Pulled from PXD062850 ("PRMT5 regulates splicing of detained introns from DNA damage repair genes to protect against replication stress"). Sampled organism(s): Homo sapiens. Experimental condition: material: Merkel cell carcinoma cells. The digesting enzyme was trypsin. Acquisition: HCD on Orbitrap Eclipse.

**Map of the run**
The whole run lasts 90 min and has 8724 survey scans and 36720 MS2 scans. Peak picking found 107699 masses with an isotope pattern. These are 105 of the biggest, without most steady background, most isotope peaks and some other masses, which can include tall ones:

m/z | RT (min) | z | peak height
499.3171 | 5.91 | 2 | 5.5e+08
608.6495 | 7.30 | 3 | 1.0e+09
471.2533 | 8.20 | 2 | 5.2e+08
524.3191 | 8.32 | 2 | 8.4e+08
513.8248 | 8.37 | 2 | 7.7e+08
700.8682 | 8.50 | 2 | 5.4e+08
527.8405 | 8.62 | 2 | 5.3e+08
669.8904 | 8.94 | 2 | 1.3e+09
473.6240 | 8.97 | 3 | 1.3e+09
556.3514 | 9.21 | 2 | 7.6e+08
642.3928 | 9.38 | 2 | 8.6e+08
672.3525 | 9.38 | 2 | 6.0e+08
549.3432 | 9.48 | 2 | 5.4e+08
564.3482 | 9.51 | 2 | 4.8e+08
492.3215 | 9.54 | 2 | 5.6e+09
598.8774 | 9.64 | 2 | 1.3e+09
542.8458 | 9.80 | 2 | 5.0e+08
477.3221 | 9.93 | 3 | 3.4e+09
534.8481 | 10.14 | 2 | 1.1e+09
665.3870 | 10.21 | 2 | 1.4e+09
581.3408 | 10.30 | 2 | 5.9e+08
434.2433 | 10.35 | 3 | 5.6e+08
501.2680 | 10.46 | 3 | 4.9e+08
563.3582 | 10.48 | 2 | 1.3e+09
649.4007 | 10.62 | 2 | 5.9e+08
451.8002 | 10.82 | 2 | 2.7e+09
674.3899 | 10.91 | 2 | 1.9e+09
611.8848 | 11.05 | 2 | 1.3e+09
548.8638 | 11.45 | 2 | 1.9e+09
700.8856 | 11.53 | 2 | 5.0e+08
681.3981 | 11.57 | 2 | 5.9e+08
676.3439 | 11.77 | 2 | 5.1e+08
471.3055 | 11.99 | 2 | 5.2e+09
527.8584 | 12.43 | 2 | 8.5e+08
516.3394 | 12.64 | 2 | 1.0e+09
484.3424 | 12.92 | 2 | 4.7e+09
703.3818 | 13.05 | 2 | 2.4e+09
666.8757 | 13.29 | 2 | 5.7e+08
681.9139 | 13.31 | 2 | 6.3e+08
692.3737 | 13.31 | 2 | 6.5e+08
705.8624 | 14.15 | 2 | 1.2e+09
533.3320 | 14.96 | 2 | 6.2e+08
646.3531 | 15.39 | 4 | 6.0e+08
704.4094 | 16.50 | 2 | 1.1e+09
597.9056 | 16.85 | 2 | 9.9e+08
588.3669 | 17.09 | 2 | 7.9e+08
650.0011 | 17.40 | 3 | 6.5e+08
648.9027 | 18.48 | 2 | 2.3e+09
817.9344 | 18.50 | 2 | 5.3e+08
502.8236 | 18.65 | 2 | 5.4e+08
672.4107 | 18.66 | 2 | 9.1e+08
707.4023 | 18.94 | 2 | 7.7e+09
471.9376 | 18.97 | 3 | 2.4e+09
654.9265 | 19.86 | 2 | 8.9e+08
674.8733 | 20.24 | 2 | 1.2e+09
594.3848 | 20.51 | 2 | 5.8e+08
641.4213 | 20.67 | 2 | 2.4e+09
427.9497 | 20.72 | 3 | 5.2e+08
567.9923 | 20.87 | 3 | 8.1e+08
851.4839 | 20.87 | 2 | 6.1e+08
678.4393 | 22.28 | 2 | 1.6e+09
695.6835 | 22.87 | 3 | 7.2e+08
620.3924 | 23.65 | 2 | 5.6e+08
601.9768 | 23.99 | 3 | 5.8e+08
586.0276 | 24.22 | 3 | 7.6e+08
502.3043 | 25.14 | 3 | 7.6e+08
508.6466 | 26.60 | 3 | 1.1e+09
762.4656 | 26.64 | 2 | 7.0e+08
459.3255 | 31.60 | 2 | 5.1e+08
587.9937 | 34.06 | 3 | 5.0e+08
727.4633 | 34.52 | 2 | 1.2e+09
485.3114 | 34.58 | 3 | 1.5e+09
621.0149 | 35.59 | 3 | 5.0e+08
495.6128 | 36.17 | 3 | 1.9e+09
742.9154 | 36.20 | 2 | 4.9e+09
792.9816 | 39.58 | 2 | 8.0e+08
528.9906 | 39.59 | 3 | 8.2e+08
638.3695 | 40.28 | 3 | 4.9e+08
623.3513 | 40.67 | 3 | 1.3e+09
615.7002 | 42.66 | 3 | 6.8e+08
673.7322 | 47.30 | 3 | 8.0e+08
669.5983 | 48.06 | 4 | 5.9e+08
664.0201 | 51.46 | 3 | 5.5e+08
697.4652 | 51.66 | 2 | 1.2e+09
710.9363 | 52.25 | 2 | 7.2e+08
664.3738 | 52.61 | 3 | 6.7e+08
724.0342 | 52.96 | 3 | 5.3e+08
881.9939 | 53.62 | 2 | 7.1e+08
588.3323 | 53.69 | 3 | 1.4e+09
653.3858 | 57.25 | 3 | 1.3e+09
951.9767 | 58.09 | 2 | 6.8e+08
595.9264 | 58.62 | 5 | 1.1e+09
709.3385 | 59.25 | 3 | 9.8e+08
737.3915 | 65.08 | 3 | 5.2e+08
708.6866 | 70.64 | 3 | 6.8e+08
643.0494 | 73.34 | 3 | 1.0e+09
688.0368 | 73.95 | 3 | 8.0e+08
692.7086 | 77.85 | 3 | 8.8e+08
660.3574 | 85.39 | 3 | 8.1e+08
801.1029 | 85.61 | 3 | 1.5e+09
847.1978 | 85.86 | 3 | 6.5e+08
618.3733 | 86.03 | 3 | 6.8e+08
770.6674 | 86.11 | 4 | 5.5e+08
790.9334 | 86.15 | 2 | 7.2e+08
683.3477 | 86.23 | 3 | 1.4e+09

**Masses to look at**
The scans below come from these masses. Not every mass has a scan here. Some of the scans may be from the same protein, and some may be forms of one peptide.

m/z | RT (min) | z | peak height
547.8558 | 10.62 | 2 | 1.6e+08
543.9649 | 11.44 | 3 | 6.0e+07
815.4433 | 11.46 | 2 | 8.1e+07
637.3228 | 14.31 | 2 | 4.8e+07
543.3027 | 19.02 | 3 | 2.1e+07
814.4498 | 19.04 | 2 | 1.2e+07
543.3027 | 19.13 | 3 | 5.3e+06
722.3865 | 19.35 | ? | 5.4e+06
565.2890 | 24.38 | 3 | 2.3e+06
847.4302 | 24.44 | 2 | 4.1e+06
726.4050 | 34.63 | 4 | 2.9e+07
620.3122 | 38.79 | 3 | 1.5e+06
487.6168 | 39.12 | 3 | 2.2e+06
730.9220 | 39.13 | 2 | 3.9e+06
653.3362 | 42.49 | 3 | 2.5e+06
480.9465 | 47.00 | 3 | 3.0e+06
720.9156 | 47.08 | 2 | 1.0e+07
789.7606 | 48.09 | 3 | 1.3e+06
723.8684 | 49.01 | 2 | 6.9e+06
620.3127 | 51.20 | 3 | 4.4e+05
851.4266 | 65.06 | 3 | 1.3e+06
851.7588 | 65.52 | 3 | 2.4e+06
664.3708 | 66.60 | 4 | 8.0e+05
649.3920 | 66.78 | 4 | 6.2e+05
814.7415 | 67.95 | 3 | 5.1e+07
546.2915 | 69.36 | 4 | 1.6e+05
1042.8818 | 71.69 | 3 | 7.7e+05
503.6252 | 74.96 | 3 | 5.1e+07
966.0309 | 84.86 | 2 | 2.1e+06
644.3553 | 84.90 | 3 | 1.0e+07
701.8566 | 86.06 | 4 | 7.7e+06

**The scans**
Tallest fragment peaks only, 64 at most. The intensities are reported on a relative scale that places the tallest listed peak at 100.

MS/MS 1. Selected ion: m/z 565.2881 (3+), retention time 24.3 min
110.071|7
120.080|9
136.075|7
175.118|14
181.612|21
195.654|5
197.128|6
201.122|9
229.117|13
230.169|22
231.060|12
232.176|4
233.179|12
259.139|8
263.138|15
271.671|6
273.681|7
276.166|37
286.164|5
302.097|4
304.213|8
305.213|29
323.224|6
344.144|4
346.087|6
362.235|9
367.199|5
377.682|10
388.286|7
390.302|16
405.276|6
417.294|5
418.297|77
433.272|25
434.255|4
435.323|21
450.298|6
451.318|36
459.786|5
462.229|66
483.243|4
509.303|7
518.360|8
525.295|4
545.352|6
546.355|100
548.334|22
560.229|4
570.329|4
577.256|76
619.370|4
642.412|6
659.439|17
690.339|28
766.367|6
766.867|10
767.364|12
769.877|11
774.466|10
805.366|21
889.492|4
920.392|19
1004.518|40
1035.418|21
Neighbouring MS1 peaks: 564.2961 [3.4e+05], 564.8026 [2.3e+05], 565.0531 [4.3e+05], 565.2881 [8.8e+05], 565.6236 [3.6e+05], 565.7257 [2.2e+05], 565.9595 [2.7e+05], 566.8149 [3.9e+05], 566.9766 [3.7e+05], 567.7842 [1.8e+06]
Candidate: (+304.21)-LQLDDDIDGETR
Match probability: 99%
Assignments:
546.355  b2
418.297  b1
577.256  y5
462.229  y4
1004.518  b6
276.166  y2
305.213  tag ion
690.339  y6
1035.418  y9
805.366  y7
920.392  y8
659.439  b3
390.302  a1
175.118  y1
229.117  int(LD)
231.060  int(DD)
774.466  b4
201.122  int(LD-CO)
259.139  y2-NH3
518.360  a2
346.087  int(DDD)
642.412  b3-NH3
889.492  b5
344.144  int(LDD)
302.097  int(DGE)
560.229  y5-NH3

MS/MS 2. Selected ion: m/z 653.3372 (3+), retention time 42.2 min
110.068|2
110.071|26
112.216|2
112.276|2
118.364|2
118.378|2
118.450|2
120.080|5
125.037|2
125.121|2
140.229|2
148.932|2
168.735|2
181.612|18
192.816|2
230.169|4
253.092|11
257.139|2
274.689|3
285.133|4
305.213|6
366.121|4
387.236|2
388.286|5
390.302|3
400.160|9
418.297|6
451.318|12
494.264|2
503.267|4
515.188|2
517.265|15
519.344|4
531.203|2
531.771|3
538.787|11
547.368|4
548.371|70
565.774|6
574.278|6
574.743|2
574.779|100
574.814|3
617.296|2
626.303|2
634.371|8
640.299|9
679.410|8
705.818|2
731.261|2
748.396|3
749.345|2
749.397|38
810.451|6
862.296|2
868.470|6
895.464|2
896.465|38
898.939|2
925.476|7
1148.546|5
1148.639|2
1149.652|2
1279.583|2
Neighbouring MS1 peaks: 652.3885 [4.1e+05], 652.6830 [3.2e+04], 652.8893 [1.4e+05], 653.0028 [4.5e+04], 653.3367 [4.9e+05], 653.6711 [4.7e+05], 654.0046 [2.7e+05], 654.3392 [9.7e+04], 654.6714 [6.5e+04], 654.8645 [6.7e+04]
Candidate: (+304.21)-ITDDFHDMMPK(+304.21)
Match probability: 99%
Assignments:
574.779  b7++
548.371  y2
896.465  b5
749.397  b4
110.071  imm(H)
517.265  b6++
451.318  y1
253.092  int(HD)
400.160  int(DFH)
640.299  b8++
634.371  b3
679.410  y3
925.476  y5
868.470  a5
418.297  b1
305.213  tag ion
810.451  y4
565.774  b7-H2O++
1148.546  b7
120.080  imm(F)
285.133  int(FH)
519.344  b2
390.302  a1
274.689  y2++
531.771  y6++
515.188  int(DDFH)
705.818  b9++
531.203  int(FHDM)
257.139  int(FH-CO)
1279.583  b8

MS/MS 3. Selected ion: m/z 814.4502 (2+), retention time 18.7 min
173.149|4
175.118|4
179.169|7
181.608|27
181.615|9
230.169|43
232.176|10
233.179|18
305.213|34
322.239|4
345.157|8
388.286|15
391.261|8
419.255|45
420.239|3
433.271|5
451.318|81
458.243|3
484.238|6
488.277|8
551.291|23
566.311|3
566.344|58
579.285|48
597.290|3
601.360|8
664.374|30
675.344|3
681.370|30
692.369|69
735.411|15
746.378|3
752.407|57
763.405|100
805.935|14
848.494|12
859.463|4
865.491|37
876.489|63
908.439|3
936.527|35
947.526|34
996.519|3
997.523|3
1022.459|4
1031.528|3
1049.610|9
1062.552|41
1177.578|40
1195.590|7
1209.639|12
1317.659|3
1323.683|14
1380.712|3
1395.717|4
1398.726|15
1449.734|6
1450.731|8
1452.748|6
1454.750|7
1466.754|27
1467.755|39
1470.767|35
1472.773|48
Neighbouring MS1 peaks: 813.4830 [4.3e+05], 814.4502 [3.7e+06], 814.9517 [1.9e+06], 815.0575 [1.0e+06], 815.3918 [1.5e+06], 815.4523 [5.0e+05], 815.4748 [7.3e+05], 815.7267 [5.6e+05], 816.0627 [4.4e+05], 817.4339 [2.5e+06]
Candidate: (+304.21)-NC(+57.02)LALADDK(+304.21)
Match probability: 99%
Assignments:
763.405  b4
451.318  y1
692.369  b3
876.489  b5
566.344  y2
752.407  y4
579.285  b2
419.255  b1
1062.552  b7
1177.578  b8
865.491  y5
936.527  y6
305.213  tag ion
947.526  b6
681.370  y3
664.374  a3
551.291  a2
735.411  a4
805.935  prec-NH3++
1209.639  y8
848.494  a5
1049.610  y7
391.261  a1
345.157  int(C(+57.02)LA)
859.463  b5-NH3
746.378  b4-NH3
458.243  int(C(+57.02)LAL)
675.344  b3-NH3

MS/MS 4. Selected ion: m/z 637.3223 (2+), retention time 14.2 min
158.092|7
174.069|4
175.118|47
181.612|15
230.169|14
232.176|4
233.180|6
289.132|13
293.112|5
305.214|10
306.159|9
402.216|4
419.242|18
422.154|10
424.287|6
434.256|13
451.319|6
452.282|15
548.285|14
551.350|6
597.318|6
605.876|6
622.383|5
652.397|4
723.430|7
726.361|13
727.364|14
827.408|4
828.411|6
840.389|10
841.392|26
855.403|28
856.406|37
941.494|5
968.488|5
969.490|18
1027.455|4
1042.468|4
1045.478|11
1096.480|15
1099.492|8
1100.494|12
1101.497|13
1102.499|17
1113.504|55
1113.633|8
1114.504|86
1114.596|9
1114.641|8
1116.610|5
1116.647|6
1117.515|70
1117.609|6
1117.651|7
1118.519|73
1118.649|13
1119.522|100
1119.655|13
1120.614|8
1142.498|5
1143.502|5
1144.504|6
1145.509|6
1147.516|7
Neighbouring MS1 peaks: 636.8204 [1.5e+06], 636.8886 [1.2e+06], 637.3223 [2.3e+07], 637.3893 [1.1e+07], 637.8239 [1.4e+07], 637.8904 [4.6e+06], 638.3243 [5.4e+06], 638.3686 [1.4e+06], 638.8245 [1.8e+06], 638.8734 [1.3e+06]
Candidate: (+304.21)-EYEEIMR
Match probability: 99%
Assignments:
175.118  y1
855.403  b4
419.242  y3
548.285  y4
434.256  b1
726.361  b3
289.132  y2-NH3
840.389  y6
305.214  tag ion
306.159  y2
158.092  y1-NH3
597.318  b2
968.488  b5
402.216  y3-NH3
827.408  a4

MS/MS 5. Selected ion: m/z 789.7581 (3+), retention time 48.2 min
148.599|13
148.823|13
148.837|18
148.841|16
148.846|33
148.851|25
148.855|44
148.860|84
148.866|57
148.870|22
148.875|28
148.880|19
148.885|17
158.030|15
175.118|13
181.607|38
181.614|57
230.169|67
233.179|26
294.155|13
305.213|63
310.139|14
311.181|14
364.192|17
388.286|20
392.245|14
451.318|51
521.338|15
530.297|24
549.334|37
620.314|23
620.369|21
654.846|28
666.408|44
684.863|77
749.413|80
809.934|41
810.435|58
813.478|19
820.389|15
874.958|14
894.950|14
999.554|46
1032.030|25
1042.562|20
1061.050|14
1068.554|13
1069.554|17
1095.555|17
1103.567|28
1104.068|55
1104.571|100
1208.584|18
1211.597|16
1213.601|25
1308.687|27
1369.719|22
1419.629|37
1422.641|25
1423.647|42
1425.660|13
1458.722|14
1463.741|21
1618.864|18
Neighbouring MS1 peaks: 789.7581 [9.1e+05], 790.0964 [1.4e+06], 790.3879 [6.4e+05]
Candidate: (+304.21)-PFAEPGRPPDWFSQK(+304.21)
Match probability: 99%
Assignments:
749.413  b4
684.863  b10++
305.213  tag ion
810.435  y11++ iso1
451.318  y1
999.554  y5
666.408  y3
809.934  y11++
549.334  b2
654.846  y8++
1308.687  y8
530.297  b7++
620.314  int(PGRPPD)
620.369  b3
1042.562  b7-NH3
813.478  y4
1618.864  y11
521.338  a2
310.139  int(PPD)
894.950  b13++
311.181  int(PGR)

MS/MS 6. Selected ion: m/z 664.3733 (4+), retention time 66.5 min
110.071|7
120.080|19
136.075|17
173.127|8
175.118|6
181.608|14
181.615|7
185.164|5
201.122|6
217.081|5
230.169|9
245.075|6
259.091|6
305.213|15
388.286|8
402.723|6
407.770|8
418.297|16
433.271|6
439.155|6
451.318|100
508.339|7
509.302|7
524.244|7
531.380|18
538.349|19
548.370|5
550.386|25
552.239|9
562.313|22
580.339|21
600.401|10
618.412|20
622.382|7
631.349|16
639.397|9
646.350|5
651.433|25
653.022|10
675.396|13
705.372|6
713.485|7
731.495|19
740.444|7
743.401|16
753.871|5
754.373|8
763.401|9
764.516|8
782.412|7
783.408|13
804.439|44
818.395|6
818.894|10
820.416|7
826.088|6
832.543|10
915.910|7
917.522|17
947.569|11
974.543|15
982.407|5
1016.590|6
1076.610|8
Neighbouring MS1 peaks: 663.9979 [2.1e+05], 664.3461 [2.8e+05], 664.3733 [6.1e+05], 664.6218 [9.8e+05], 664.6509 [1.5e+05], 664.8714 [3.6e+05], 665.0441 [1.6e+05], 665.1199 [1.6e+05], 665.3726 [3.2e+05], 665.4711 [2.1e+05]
Candidate: (+304.21)-LISLTDENALSGNEELTVK(+304.21)
Match probability: 99%
Assignments:
451.318  y1
550.386  y2
651.433  y3
618.412  b3
731.495  b4
531.380  b2
418.297  b1
305.213  tag ion
947.569  b6
832.543  b5
600.401  b3-H2O
1076.610  b7
764.516  y4
713.485  b4-H2O

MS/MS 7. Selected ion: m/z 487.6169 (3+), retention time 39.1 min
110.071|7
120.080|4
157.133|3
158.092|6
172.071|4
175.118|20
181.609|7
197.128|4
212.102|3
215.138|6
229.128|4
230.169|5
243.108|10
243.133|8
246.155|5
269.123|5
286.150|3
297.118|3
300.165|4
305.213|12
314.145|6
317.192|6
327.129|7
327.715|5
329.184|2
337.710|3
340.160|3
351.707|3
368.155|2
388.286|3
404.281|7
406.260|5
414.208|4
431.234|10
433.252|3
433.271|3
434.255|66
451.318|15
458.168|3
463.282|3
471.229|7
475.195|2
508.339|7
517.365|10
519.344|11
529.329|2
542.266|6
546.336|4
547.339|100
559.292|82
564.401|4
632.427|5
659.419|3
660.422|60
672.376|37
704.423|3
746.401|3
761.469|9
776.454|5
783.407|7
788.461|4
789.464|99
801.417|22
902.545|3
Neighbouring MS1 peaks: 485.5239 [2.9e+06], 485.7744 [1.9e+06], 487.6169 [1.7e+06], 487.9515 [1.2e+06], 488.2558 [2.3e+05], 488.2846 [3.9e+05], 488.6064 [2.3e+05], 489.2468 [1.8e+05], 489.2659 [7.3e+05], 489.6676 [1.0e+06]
Candidate: (+304.21)-EILELAGNAAR
Match probability: 99%
Assignments:
547.339  b2
789.464  b4
559.292  y6
434.255  b1
660.422  b3
672.376  y7
801.417  y8
175.118  y1
305.213  tag ion
519.344  a2
243.108  int(AGN)
431.234  y4
761.469  a4
243.133  int(LE)
471.229  y5-NH3
783.407  y8-H2O
542.266  y6-NH3
317.192  y3
215.138  int(LE-CO)
314.145  int(AGNA)
158.092  y1-NH3
406.260  a1
632.427  a3
246.155  y2
229.128  y2-NH3
414.208  y4-NH3
172.071  int(GN)
300.165  y3-NH3
902.545  b5
529.329  b2-H2O

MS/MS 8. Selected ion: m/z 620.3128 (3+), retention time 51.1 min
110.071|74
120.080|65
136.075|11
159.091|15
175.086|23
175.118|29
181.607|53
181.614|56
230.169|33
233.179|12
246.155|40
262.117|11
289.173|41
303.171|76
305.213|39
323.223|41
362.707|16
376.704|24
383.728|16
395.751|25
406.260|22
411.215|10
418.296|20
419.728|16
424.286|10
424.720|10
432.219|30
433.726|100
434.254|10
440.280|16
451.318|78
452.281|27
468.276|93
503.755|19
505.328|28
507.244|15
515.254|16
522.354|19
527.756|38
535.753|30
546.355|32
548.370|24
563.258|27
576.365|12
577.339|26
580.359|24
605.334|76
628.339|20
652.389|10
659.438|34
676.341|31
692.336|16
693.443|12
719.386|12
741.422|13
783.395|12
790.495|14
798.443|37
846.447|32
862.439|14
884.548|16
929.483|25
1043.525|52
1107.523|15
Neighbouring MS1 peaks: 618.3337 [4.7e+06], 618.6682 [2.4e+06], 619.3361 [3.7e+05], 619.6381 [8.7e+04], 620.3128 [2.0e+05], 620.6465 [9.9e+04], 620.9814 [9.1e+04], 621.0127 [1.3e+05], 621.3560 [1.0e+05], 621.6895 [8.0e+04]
Candidate: (+304.21)-YHFNM(+15.99)GLLMGEAR
Match probability: 98%
Assignments:
433.726  b4++
468.276  b1
303.171  b2++
605.334  b2
110.071  imm(H)
120.080  imm(F)
1043.525  y10-CH4SO
246.155  y2
305.213  tag ion
846.447  y8
676.341  y6
432.219  y4
535.753  b6++
175.118  y1
563.258  y5
577.339  a2
929.483  y9-CH4SO
376.704  b3++
440.280  a1
507.244  b5++
1107.523  y10
262.117  int(FN)
136.075  imm(Y)
424.720  b4-H2O++
Probably mixed in: (+304.21)-LQLPGAPSPLEK(+304.21), charge 3, m/z 620.05; its peaks: y1 451.318, b2 546.355, y2 580.359, b3 659.438, y3 693.443, y4 790.495, b6 884.548

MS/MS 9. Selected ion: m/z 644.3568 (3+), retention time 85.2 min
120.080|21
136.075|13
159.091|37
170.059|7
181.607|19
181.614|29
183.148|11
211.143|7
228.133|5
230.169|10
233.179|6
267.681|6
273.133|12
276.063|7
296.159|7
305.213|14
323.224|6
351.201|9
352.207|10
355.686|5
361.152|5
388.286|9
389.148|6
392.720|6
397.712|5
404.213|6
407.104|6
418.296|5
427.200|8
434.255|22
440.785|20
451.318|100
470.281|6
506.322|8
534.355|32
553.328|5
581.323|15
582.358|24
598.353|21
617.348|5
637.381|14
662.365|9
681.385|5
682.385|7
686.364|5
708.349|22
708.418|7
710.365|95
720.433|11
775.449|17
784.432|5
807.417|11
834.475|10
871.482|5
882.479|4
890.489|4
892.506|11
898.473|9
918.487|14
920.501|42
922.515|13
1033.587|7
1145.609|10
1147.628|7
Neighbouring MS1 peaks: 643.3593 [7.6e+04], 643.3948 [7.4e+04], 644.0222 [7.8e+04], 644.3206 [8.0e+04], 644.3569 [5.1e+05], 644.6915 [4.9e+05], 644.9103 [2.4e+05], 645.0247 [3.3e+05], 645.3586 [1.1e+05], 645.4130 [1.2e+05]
Candidate: (+304.21)-EFEPLLNWM(+15.99)K(+304.21)
Match probability: 99%
Assignments:
451.318  y1
710.365  b3
920.501  b5
159.091  imm(W)
534.355  y2-CH4SO
434.255  b1
598.353  y2
120.080  imm(F)
581.323  b2
305.213  tag ion
892.506  a5
720.433  y3-CH4SO
183.148  int(PL-CO)
807.417  b4
834.475  y4-CH4SO
898.473  y4
211.143  int(PL)
1147.628  b7
1033.587  b6
392.720  y3++
784.432  y3
228.133  int(LN)
553.328  a2

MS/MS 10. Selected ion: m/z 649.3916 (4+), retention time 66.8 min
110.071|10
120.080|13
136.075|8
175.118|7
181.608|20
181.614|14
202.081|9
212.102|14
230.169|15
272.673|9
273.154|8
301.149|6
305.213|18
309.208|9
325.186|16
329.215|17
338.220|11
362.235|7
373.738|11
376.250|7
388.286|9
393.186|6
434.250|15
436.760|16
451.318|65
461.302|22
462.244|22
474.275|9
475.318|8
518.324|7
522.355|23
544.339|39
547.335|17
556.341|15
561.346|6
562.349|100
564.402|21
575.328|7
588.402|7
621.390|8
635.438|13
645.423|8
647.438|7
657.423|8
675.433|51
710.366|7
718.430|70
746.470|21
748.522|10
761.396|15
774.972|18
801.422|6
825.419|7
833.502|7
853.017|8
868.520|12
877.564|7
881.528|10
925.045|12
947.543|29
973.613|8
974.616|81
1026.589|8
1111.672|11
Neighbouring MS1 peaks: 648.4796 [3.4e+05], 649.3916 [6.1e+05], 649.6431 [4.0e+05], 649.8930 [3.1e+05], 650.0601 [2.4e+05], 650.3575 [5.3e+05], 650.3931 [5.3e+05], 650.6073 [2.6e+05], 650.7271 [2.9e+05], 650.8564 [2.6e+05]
Candidate: (+304.21)-GVTIASGGVLPNIHPELLAK(+304.21)
Match probability: 99%
Assignments:
562.349  b3
974.616  y6
718.430  y10++
451.318  y1
675.433  b4
544.339  b3-H2O
947.543  b8
522.355  y2
461.302  b2
462.244  int(PNIH)
746.470  b5
305.213  tag ion
774.972  y11++
547.335  y7-H2O++
325.186  int(LPN)
556.341  y7++
212.102  int(PN)
635.438  y3
925.045  y15++
1111.672  y7
748.522  y4
881.528  y14++
110.071  imm(H)
202.081  int(SGG)
657.423  b4-H2O
853.017  y13++
362.235  b1
647.438  a4
877.564  y5
833.502  b6
301.149  int(SGGV)

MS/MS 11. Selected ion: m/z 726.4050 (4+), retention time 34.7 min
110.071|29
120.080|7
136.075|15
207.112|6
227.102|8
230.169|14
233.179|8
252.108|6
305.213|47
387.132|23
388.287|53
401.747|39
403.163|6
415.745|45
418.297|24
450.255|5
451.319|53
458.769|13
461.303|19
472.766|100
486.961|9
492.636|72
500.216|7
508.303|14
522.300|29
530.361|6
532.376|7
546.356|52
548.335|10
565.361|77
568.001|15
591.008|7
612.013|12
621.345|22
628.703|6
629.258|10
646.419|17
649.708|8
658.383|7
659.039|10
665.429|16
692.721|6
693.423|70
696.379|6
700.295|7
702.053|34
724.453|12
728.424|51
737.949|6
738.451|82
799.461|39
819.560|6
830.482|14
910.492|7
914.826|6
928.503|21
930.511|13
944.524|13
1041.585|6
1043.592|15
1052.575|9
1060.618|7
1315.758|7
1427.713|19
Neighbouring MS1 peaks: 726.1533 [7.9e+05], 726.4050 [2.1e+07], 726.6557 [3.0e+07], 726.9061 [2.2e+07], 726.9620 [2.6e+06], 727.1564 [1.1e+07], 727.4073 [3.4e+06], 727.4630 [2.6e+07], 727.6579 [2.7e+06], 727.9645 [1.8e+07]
Candidate: (+304.21)-LQFHNVK(+304.21)PEC(+57.02)LEAYNK(+304.21)
Match probability: 99%
Assignments:
472.766  b5++
738.451  b7++
565.361  y2
492.636  b7+++
693.423  b3
451.319  y1
546.356  b2
728.424  y3
305.213  tag ion
415.745  b4++
799.461  y4
702.053  b12+++
110.071  imm(H)
522.300  b6++
418.297  b1
387.132  int(PEC(+57.02))
621.345  b10+++
928.503  y5
1427.713  y9
646.419  int(NVK(+304.21))
665.429  a3
568.001  b9+++
1043.592  b6
136.075  imm(Y)
830.482  b4
930.511  y10++
944.524  b5
659.039  b11+++
548.335  y2-NH3
629.258  int(PEC(+57.02)LE)
1052.575  b12++
227.102  int(PE)
120.080  imm(F)
532.376  int(VK(+304.21))
910.492  y5-H2O
500.216  int(PEC(+57.02)L)
700.295  int(PEC(+57.02)LEA)
1041.585  y6
403.163  int(EC(+57.02)L)
530.361  int(K(+304.21)P)
252.108  int(HN)

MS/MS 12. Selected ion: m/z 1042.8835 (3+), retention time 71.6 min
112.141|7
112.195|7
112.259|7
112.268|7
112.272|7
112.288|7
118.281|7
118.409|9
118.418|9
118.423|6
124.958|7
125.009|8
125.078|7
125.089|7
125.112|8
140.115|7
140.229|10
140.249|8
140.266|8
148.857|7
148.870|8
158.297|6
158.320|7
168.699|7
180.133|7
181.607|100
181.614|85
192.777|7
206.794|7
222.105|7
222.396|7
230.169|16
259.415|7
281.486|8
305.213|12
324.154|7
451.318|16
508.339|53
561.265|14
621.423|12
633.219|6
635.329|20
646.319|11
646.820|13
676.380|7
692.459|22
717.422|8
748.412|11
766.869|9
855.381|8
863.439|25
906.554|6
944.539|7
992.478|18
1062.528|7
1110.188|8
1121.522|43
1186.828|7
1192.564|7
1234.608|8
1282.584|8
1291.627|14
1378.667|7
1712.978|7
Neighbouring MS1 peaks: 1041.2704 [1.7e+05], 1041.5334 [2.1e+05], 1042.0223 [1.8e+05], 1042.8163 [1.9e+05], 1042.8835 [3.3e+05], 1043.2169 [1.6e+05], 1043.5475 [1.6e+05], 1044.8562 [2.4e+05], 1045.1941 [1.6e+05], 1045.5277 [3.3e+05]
Candidate: (+304.21)-SQDLDEELGSTAAGEIVEADVAIGK(+304.21) with an M+1 precursor
Match probability: 99%
Assignments:
508.339  y2
1121.522  b7
863.439  b5
692.459  y4
635.329  b3
992.478  b6
451.318  y1
1291.627  b9
305.213  tag ion
621.423  y3
748.412  b4
1234.608  b8
1378.667  b10
906.554  y6

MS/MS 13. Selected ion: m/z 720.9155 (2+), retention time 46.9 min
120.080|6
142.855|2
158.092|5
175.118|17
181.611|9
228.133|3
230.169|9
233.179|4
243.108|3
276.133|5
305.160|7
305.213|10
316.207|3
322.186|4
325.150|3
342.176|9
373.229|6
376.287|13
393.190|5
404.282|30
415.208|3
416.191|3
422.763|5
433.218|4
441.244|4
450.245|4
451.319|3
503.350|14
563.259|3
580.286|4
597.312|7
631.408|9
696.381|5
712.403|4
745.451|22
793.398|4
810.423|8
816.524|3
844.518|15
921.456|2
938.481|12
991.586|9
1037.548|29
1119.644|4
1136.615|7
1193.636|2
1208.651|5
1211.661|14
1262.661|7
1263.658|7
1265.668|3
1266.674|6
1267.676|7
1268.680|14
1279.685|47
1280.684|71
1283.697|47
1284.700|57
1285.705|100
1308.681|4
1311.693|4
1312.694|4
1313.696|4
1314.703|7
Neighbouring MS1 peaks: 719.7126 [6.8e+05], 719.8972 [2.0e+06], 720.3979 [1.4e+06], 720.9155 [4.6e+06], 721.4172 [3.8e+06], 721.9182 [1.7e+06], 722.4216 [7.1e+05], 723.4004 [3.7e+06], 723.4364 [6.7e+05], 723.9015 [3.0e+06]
Candidate: (+304.21)-VVQNVFQFR
Match probability: 99%
Assignments:
404.282  b1
1037.548  y8
745.451  b4
175.118  y1
844.518  b5
503.350  b2
376.287  a1
938.481  y7
305.213  tag ion
342.176  int(VQN)
631.408  b3
991.586  b6
810.423  y6
305.160  y2-NH3
597.312  y4
120.080  imm(F)
696.381  y5
158.092  y1-NH3
712.403  prec-NH3++
322.186  y2
793.398  y6-NH3
450.245  y3
1119.644  b7
433.218  y3-NH3
441.244  int(VQNV)
580.286  y4-NH3
816.524  a5
921.456  y7-NH3

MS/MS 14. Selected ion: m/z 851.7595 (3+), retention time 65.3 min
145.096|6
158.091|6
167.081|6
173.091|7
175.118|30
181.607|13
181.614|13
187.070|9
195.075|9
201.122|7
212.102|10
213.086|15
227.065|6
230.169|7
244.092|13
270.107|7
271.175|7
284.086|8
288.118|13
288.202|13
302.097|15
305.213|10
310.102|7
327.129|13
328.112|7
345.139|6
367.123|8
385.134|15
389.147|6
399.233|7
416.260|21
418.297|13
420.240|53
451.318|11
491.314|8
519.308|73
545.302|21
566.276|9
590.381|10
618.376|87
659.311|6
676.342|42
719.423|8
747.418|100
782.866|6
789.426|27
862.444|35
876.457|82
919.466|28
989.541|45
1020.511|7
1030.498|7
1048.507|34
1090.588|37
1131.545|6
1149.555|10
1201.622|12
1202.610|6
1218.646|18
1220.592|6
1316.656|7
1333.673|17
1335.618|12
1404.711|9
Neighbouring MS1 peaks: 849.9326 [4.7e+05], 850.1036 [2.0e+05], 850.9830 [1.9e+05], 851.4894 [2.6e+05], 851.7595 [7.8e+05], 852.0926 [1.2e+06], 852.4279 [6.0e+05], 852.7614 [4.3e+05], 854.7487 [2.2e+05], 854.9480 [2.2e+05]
Candidate: (+304.21)-DVVEN(+0.98)GETADQTLSLMEQLR
Match probability: 99%
Assignments:
747.418  b4
618.376  b3
876.457  y7
519.308  b2
420.240  b1
989.541  y8
676.342  y5
1090.588  y9
862.444  b5
1048.507  b7
175.118  y1
919.466  b6
789.426  y6
545.302  y4
416.260  y3
1218.646  y10
1333.673  y11
302.097  int(EN(+0.98)G)
288.118  int(GET)
244.092  int(DQ)
327.129  int(DQT-H2O)
288.202  y2
1335.618  b10
1201.622  y10-NH3
305.213  tag ion
1149.555  b8
590.381  a3
1404.711  y12
187.070  int(GE)
491.314  a2
284.086  int(EN(+0.98)G-H2O)
719.423  a4
1020.511  a7
173.091  int(TA)
1316.656  y11-NH3
270.107  int(GET-H2O)
271.175  y2-NH3
201.122  int(LS)
399.233  y3-NH3
1030.498  b7-H2O
1220.592  b9
389.147  int(MEQ)
345.139  int(DQT)
1131.545  b8-H2O
659.311  y5-NH3
158.091  y1-NH3
145.096  int(TA-CO)

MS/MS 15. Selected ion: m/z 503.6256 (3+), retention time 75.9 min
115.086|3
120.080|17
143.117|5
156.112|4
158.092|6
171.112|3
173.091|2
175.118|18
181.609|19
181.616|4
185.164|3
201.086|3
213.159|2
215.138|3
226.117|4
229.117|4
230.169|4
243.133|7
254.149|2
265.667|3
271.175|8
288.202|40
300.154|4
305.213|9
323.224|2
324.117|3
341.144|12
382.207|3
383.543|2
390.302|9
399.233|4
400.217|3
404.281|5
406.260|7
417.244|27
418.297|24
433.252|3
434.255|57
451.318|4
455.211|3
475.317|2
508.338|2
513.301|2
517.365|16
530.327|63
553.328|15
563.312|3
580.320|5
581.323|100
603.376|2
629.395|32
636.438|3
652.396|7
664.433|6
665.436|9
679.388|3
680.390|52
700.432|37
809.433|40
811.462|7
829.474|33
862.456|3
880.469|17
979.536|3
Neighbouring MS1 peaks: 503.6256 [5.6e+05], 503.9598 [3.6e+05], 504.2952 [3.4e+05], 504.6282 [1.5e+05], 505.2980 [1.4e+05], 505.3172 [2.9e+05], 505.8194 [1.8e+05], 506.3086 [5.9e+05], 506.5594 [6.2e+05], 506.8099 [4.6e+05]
Candidate: (+304.21)-EFVEAVLELR
Match probability: 99%
Assignments:
581.323  b2
530.327  y4
434.255  b1
680.390  b3
809.433  b4
288.202  y2
700.432  y6
829.474  y7
629.395  y5
417.244  y3
175.118  y1
880.469  b5
120.080  imm(F)
553.328  a2
305.213  tag ion
271.175  y2-NH3
811.462  y7-H2O
243.133  int(LE)
652.396  a3
406.260  a1
158.092  y1-NH3
143.117  int(AV-CO)
300.154  int(VEA)
399.233  y3-H2O
229.117  int(VE)
979.536  b6
185.164  int(VL-CO)
215.138  int(LE-CO)
563.312  b2-H2O
171.112  int(AV)
862.456  b5-H2O
201.086  int(EA)
265.667  y4++
400.217  y3-NH3
173.091  int(EA-CO)
513.301  y4-NH3
213.159  int(VL)

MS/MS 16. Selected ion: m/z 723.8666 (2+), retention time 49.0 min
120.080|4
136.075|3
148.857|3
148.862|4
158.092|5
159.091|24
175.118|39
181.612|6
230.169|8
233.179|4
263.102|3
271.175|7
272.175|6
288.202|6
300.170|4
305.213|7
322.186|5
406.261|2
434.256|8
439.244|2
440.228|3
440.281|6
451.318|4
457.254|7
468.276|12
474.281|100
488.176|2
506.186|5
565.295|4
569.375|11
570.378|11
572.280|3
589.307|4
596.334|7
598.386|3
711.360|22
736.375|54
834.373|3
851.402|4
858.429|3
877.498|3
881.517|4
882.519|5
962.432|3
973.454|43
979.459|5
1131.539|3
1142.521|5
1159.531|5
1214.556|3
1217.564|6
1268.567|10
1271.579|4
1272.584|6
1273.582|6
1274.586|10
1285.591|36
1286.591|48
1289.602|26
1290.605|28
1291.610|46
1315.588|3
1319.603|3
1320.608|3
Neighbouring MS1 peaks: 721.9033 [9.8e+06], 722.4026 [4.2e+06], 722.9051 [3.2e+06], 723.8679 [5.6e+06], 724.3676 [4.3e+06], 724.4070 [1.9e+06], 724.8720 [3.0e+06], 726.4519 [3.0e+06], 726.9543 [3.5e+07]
Candidate: (+304.21)-YQDFDWLR
Match probability: 99%
Assignments:
474.281  y3
736.375  y5
973.454  b5
175.118  y1
159.091  imm(W)
711.360  b3
468.276  b1
305.213  tag ion
457.254  y3-NH3
596.334  b2
271.175  y2-NH3
440.281  a1
272.175  int(WL-CO)
288.202  y2
1159.531  b6
158.092  y1-NH3
506.186  int(QDFD)
979.459  y7
589.307  y4
851.402  y6
120.080  imm(F)
300.170  int(WL)
858.429  b4
572.280  y4-NH3
136.075  imm(Y)
962.432  y7-NH3
1131.539  a6
834.373  y6-NH3
263.102  int(DF)

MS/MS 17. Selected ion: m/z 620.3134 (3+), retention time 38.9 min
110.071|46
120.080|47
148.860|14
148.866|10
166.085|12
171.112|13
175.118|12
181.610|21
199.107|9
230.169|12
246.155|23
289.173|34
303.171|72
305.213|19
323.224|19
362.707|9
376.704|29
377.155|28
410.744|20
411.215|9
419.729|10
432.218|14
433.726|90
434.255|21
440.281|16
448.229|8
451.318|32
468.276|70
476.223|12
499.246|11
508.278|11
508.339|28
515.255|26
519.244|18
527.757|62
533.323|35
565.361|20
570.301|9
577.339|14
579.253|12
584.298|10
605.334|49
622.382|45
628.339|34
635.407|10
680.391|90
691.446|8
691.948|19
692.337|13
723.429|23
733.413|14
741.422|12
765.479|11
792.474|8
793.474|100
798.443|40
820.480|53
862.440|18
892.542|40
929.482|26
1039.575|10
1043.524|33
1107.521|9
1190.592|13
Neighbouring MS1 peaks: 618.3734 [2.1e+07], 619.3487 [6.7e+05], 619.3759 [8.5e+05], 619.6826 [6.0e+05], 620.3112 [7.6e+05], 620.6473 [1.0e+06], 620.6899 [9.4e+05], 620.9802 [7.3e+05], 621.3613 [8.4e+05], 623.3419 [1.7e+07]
The same precursor as scan 8, but 12 min earlier. A modification may sit on another residue here, which would move the fragments between the two sites. The peaks in common include scan 8's b2, b2++, b3++, b4++, y1, y2, y4 and y10.
Candidate: (+304.21)-YHFNMGLLM(+15.99)GEAR
Match probability: 99%
Assignments:
433.726  b4++
303.171  b2++
468.276  b1
527.757  b6++
605.334  b2
120.080  imm(F)
110.071  imm(H)
798.443  y8-CH4SO
628.339  y6-CH4SO
1043.524  y10-CH4SO
376.704  b3++
929.482  y9-CH4SO
515.255  y5-CH4SO
246.155  y2
305.213  tag ion
862.440  y8
519.244  b6-NH3++
440.281  a1
432.218  y4
577.339  a2
1190.592  y11-CH4SO
692.337  y6
175.118  y1
579.253  y5
741.422  y7-CH4SO
499.246  b5++
584.298  b7++
1107.521  y10
Probably mixed in: (+304.21)-EVFLVM(+15.99)PTGGGK(+304.21), charge 3, m/z 620.36; its peaks: y1 451.318, y2 508.339, b2 533.323, y3 565.361, y4 622.382, b3 680.391, y5 723.429, b4 793.474, y6 820.480, b5 892.542, b6 1039.575

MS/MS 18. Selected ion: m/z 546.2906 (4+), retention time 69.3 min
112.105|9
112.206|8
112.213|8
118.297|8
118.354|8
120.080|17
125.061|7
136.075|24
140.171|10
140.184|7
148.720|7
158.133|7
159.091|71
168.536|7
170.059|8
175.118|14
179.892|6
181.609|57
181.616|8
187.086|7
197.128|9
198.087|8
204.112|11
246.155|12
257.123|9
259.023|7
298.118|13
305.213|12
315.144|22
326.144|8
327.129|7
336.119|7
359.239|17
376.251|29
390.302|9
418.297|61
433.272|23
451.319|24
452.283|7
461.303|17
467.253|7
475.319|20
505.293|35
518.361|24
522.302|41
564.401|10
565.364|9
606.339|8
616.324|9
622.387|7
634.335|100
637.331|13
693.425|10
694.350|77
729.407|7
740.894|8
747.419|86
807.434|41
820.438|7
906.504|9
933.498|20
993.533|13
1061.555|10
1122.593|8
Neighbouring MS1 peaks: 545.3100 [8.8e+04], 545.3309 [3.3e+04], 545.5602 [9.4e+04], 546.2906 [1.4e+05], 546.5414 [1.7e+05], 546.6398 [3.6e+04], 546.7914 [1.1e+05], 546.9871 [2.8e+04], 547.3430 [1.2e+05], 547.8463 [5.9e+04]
Candidate: (+304.21)-AEEIWQQSVIGDYLAR
Match probability: 99%
Assignments:
634.335  b3
747.419  b4
694.350  y6
159.091  imm(W)
522.302  y4
807.434  y7
505.293  b2
376.251  b1
136.075  imm(Y)
315.144  int(WQ)
933.498  b5
359.239  y3
175.118  y1
993.533  y9
637.331  y5
305.213  tag ion
246.155  y2
1061.555  b6
616.324  b3-H2O
257.123  int(QQ)
906.504  y8
606.339  a3
729.407  b4-H2O
336.119  int(GDY)

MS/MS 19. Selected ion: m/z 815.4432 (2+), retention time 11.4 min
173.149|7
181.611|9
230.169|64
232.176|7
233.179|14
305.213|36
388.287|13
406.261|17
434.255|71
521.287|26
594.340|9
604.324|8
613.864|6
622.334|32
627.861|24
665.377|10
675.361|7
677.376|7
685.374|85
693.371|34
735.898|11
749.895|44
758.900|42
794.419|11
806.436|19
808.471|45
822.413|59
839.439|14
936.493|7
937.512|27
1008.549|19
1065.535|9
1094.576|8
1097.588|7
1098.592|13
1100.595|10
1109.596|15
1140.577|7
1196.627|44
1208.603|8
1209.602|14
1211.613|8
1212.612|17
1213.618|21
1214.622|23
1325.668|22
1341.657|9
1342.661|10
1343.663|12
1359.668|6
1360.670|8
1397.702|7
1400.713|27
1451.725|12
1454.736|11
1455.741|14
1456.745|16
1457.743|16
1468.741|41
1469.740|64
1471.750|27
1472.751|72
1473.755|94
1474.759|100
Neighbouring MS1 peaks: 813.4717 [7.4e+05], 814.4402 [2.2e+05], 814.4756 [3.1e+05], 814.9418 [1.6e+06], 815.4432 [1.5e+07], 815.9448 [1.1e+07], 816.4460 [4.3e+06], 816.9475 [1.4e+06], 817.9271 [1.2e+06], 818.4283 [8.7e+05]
Candidate: (+304.21)-ESTAEK(+304.21)DEL
Match probability: 99%
Assignments:
685.374  b7++
434.255  b1
822.413  b5
808.471  y4
749.895  b8++
1196.627  y8
305.213  tag ion
693.371  b4
622.334  b3
937.512  y5
521.287  b2
627.861  b6++
806.436  prec-H2O++
1008.549  y6
406.261  a1
1109.596  y7
794.419  a5
665.377  a4
594.340  a3
604.324  b3-H2O
677.376  int(EK(+304.21)D)
675.361  b4-H2O

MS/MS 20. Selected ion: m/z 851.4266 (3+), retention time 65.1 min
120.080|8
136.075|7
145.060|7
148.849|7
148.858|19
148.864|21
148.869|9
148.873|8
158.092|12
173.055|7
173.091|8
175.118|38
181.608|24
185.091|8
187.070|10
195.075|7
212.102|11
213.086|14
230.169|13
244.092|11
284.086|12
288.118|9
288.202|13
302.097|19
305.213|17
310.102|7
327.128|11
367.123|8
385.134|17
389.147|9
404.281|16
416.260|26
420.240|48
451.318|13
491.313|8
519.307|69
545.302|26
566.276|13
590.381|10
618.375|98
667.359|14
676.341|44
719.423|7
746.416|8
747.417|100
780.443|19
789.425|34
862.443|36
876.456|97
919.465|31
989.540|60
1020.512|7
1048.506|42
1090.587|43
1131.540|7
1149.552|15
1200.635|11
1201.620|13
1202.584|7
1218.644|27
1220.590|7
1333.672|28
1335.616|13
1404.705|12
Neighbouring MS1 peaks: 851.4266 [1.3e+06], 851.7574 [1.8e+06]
Compared with scan 14, this peptide measures about 1.00 Da lighter. The peaks in common include scan 14's y5, y6, y7, y8, y9, y10, y11 and y12.
Candidate: (+304.21)-DVVENGETADQTLSLMEQLR
Match probability: 99%
Assignments:
747.417  b4
618.375  b3
876.456  y7
519.307  b2
989.540  y8
420.240  b1
676.341  y5
1090.587  y9
175.118  y1
789.425  y6
1333.672  y11
1218.644  y10
416.260  y3
545.302  y4
305.213  tag ion
288.202  y2
1404.705  y12
158.092  y1-NH3
1200.635  y10-H2O
244.092  int(EN)
187.070  int(GE)
590.381  a3
389.147  int(MEQ)
288.118  int(GET)
491.313  a2
173.091  int(TA)
1202.584  b9-NH3
719.423  a4
1131.540  b8-NH3

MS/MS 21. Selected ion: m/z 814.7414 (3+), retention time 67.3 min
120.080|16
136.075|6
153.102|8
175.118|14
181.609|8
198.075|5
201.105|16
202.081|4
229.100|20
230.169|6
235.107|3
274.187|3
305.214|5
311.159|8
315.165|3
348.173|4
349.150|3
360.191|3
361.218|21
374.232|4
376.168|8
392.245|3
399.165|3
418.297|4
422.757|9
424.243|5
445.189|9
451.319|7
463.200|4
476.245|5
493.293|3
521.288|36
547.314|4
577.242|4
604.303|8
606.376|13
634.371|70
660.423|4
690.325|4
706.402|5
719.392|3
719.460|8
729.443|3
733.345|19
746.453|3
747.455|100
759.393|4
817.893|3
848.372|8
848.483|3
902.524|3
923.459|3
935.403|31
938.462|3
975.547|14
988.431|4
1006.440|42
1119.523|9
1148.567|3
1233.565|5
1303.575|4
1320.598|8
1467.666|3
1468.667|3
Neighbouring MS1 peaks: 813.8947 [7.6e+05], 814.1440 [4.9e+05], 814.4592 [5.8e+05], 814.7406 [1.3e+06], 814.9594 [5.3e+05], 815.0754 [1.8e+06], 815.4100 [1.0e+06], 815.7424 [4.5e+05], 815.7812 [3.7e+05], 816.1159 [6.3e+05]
Candidate: (+304.21)-SEIIPMFSNLASDEQDSVR
Match probability: 99%
Assignments:
747.455  b4
634.371  b3
1006.440  y9
521.288  b2
935.403  y8
361.218  y3
229.100  int(PM)
733.345  y6
201.105  int(PM-CO)
120.080  imm(F)
175.118  y1
975.547  b6
606.376  a3
1119.523  y10
376.168  int(PMF)
719.460  a4
848.372  y7
604.303  y5
1320.598  y12
305.214  tag ion
1233.565  y11
476.245  y4
577.242  int(PMFSN)
988.431  y9-H2O
690.325  int(PMFSNL)
463.200  int(PMFS)
1303.575  y12-NH3
202.081  int(SN)
392.245  b1
1468.667  y13 iso1
493.293  a2
729.443  b4-H2O
274.187  y2
1467.666  y13
349.150  int(FSN)
235.107  int(FS)
315.165  int(SNL)

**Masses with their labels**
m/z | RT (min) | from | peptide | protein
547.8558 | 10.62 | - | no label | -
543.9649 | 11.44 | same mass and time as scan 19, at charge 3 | (+304.21)-ESTAEK(+304.21)DEL | HSP90B1 (or a close relative)
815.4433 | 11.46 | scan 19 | (+304.21)-ESTAEK(+304.21)DEL | HSP90B1 (or a close relative)
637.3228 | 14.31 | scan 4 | (+304.21)-EYEEIMR | UBTF
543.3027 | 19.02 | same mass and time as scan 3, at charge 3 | (+304.21)-NC(+57.02)LALADDK(+304.21) | MACROH2A1
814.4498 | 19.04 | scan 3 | (+304.21)-NC(+57.02)LALADDK(+304.21) | MACROH2A1
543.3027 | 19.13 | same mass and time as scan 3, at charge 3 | (+304.21)-NC(+57.02)LALADDK(+304.21) | MACROH2A1
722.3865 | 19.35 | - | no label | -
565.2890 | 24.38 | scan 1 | (+304.21)-LQLDDDIDGETR | SNX30
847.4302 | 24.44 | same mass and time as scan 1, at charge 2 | (+304.21)-LQLDDDIDGETR | SNX30
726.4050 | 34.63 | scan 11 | (+304.21)-LQFHNVK(+304.21)PEC(+57.02)LEAYNK(+304.21) | NIPSNAP2
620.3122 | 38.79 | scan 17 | (+304.21)-YHFNMGLLM(+15.99)GEAR | QARS1
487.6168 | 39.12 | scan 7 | (+304.21)-EILELAGNAAR | MACROH2A1 (or a close relative)
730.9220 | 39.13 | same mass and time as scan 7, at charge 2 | (+304.21)-EILELAGNAAR | MACROH2A1 (or a close relative)
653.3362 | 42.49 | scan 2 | (+304.21)-ITDDFHDMMPK(+304.21) | HSP90B1
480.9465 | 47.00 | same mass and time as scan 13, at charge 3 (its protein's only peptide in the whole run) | (+304.21)-VVQNVFQFR | TFB1M (rests on one peptide)
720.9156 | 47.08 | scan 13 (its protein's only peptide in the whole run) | (+304.21)-VVQNVFQFR | TFB1M (rests on one peptide)
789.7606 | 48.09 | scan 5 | (+304.21)-PFAEPGRPPDWFSQK(+304.21) | BRD8
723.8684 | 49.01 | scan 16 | (+304.21)-YQDFDWLR | SNX30
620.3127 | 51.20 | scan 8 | (+304.21)-YHFNM(+15.99)GLLMGEAR | QARS1
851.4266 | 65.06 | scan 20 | (+304.21)-DVVENGETADQTLSLMEQLR | QARS1
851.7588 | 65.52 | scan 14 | (+304.21)-DVVEN(+0.98)GETADQTLSLMEQLR | QARS1
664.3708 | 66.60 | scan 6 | (+304.21)-LISLTDENALSGNEELTVK(+304.21) | HSP90B1
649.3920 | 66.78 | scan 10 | (+304.21)-GVTIASGGVLPNIHPELLAK(+304.21) | MACROH2A1
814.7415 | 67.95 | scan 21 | (+304.21)-SEIIPMFSNLASDEQDSVR | PPP2R1A
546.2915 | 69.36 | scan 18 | (+304.21)-AEEIWQQSVIGDYLAR | UBTF
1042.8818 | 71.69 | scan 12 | (+304.21)-SQDLDEELGSTAAGEIVEADVAIGK(+304.21) with an M+1 precursor | BRD8
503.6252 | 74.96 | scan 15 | (+304.21)-EFVEAVLELR | MACROH2A1
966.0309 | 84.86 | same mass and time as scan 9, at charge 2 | (+304.21)-EFEPLLNWM(+15.99)K(+304.21) | HSP90B1
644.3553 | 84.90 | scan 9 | (+304.21)-EFEPLLNWM(+15.99)K(+304.21) | HSP90B1
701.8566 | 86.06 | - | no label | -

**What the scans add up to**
- Scans 1 and 16: 2 peptides of Sorting nexin-30 (SNX30, Q5VWJ9). These scans cover residues 78-89 and 133-140 of its 437 residues.
- Scans 2, 6, 9 and 19: 4 peptides of Endoplasmin (HSP90B1, P14625). These scans cover residues 117-135, 418-428, 614-623 and 795-803 of its 803 residues. 1 of the peptides could also come from a close relative.
- Scans 3, 7, 10 and 15: 4 peptides of Core histone macro-H2A.1 (MACROH2A1, O75367). These scans cover residues 59-69, 97-116, 237-246 and 293-301 of its 369 residues. 1 of the peptides could also come from a close relative.
- Scans 4 and 18: 2 peptides of Nucleolar transcription factor 1 (UBTF, P17480). These scans cover residues 255-261 and 488-503 of its 764 residues.
- Scans 5 and 12: 2 peptides of Bromodomain-containing protein 8 (BRD8, Q9H0E9). These scans cover residues 48-62 and 541-565 of its 1235 residues.
- Scans 8, 14, 17 and 20: 2 peptides of Glutamine--tRNA ligase (QARS1, P47897). These scans cover residues 142-154 and 206-225 of its 775 residues.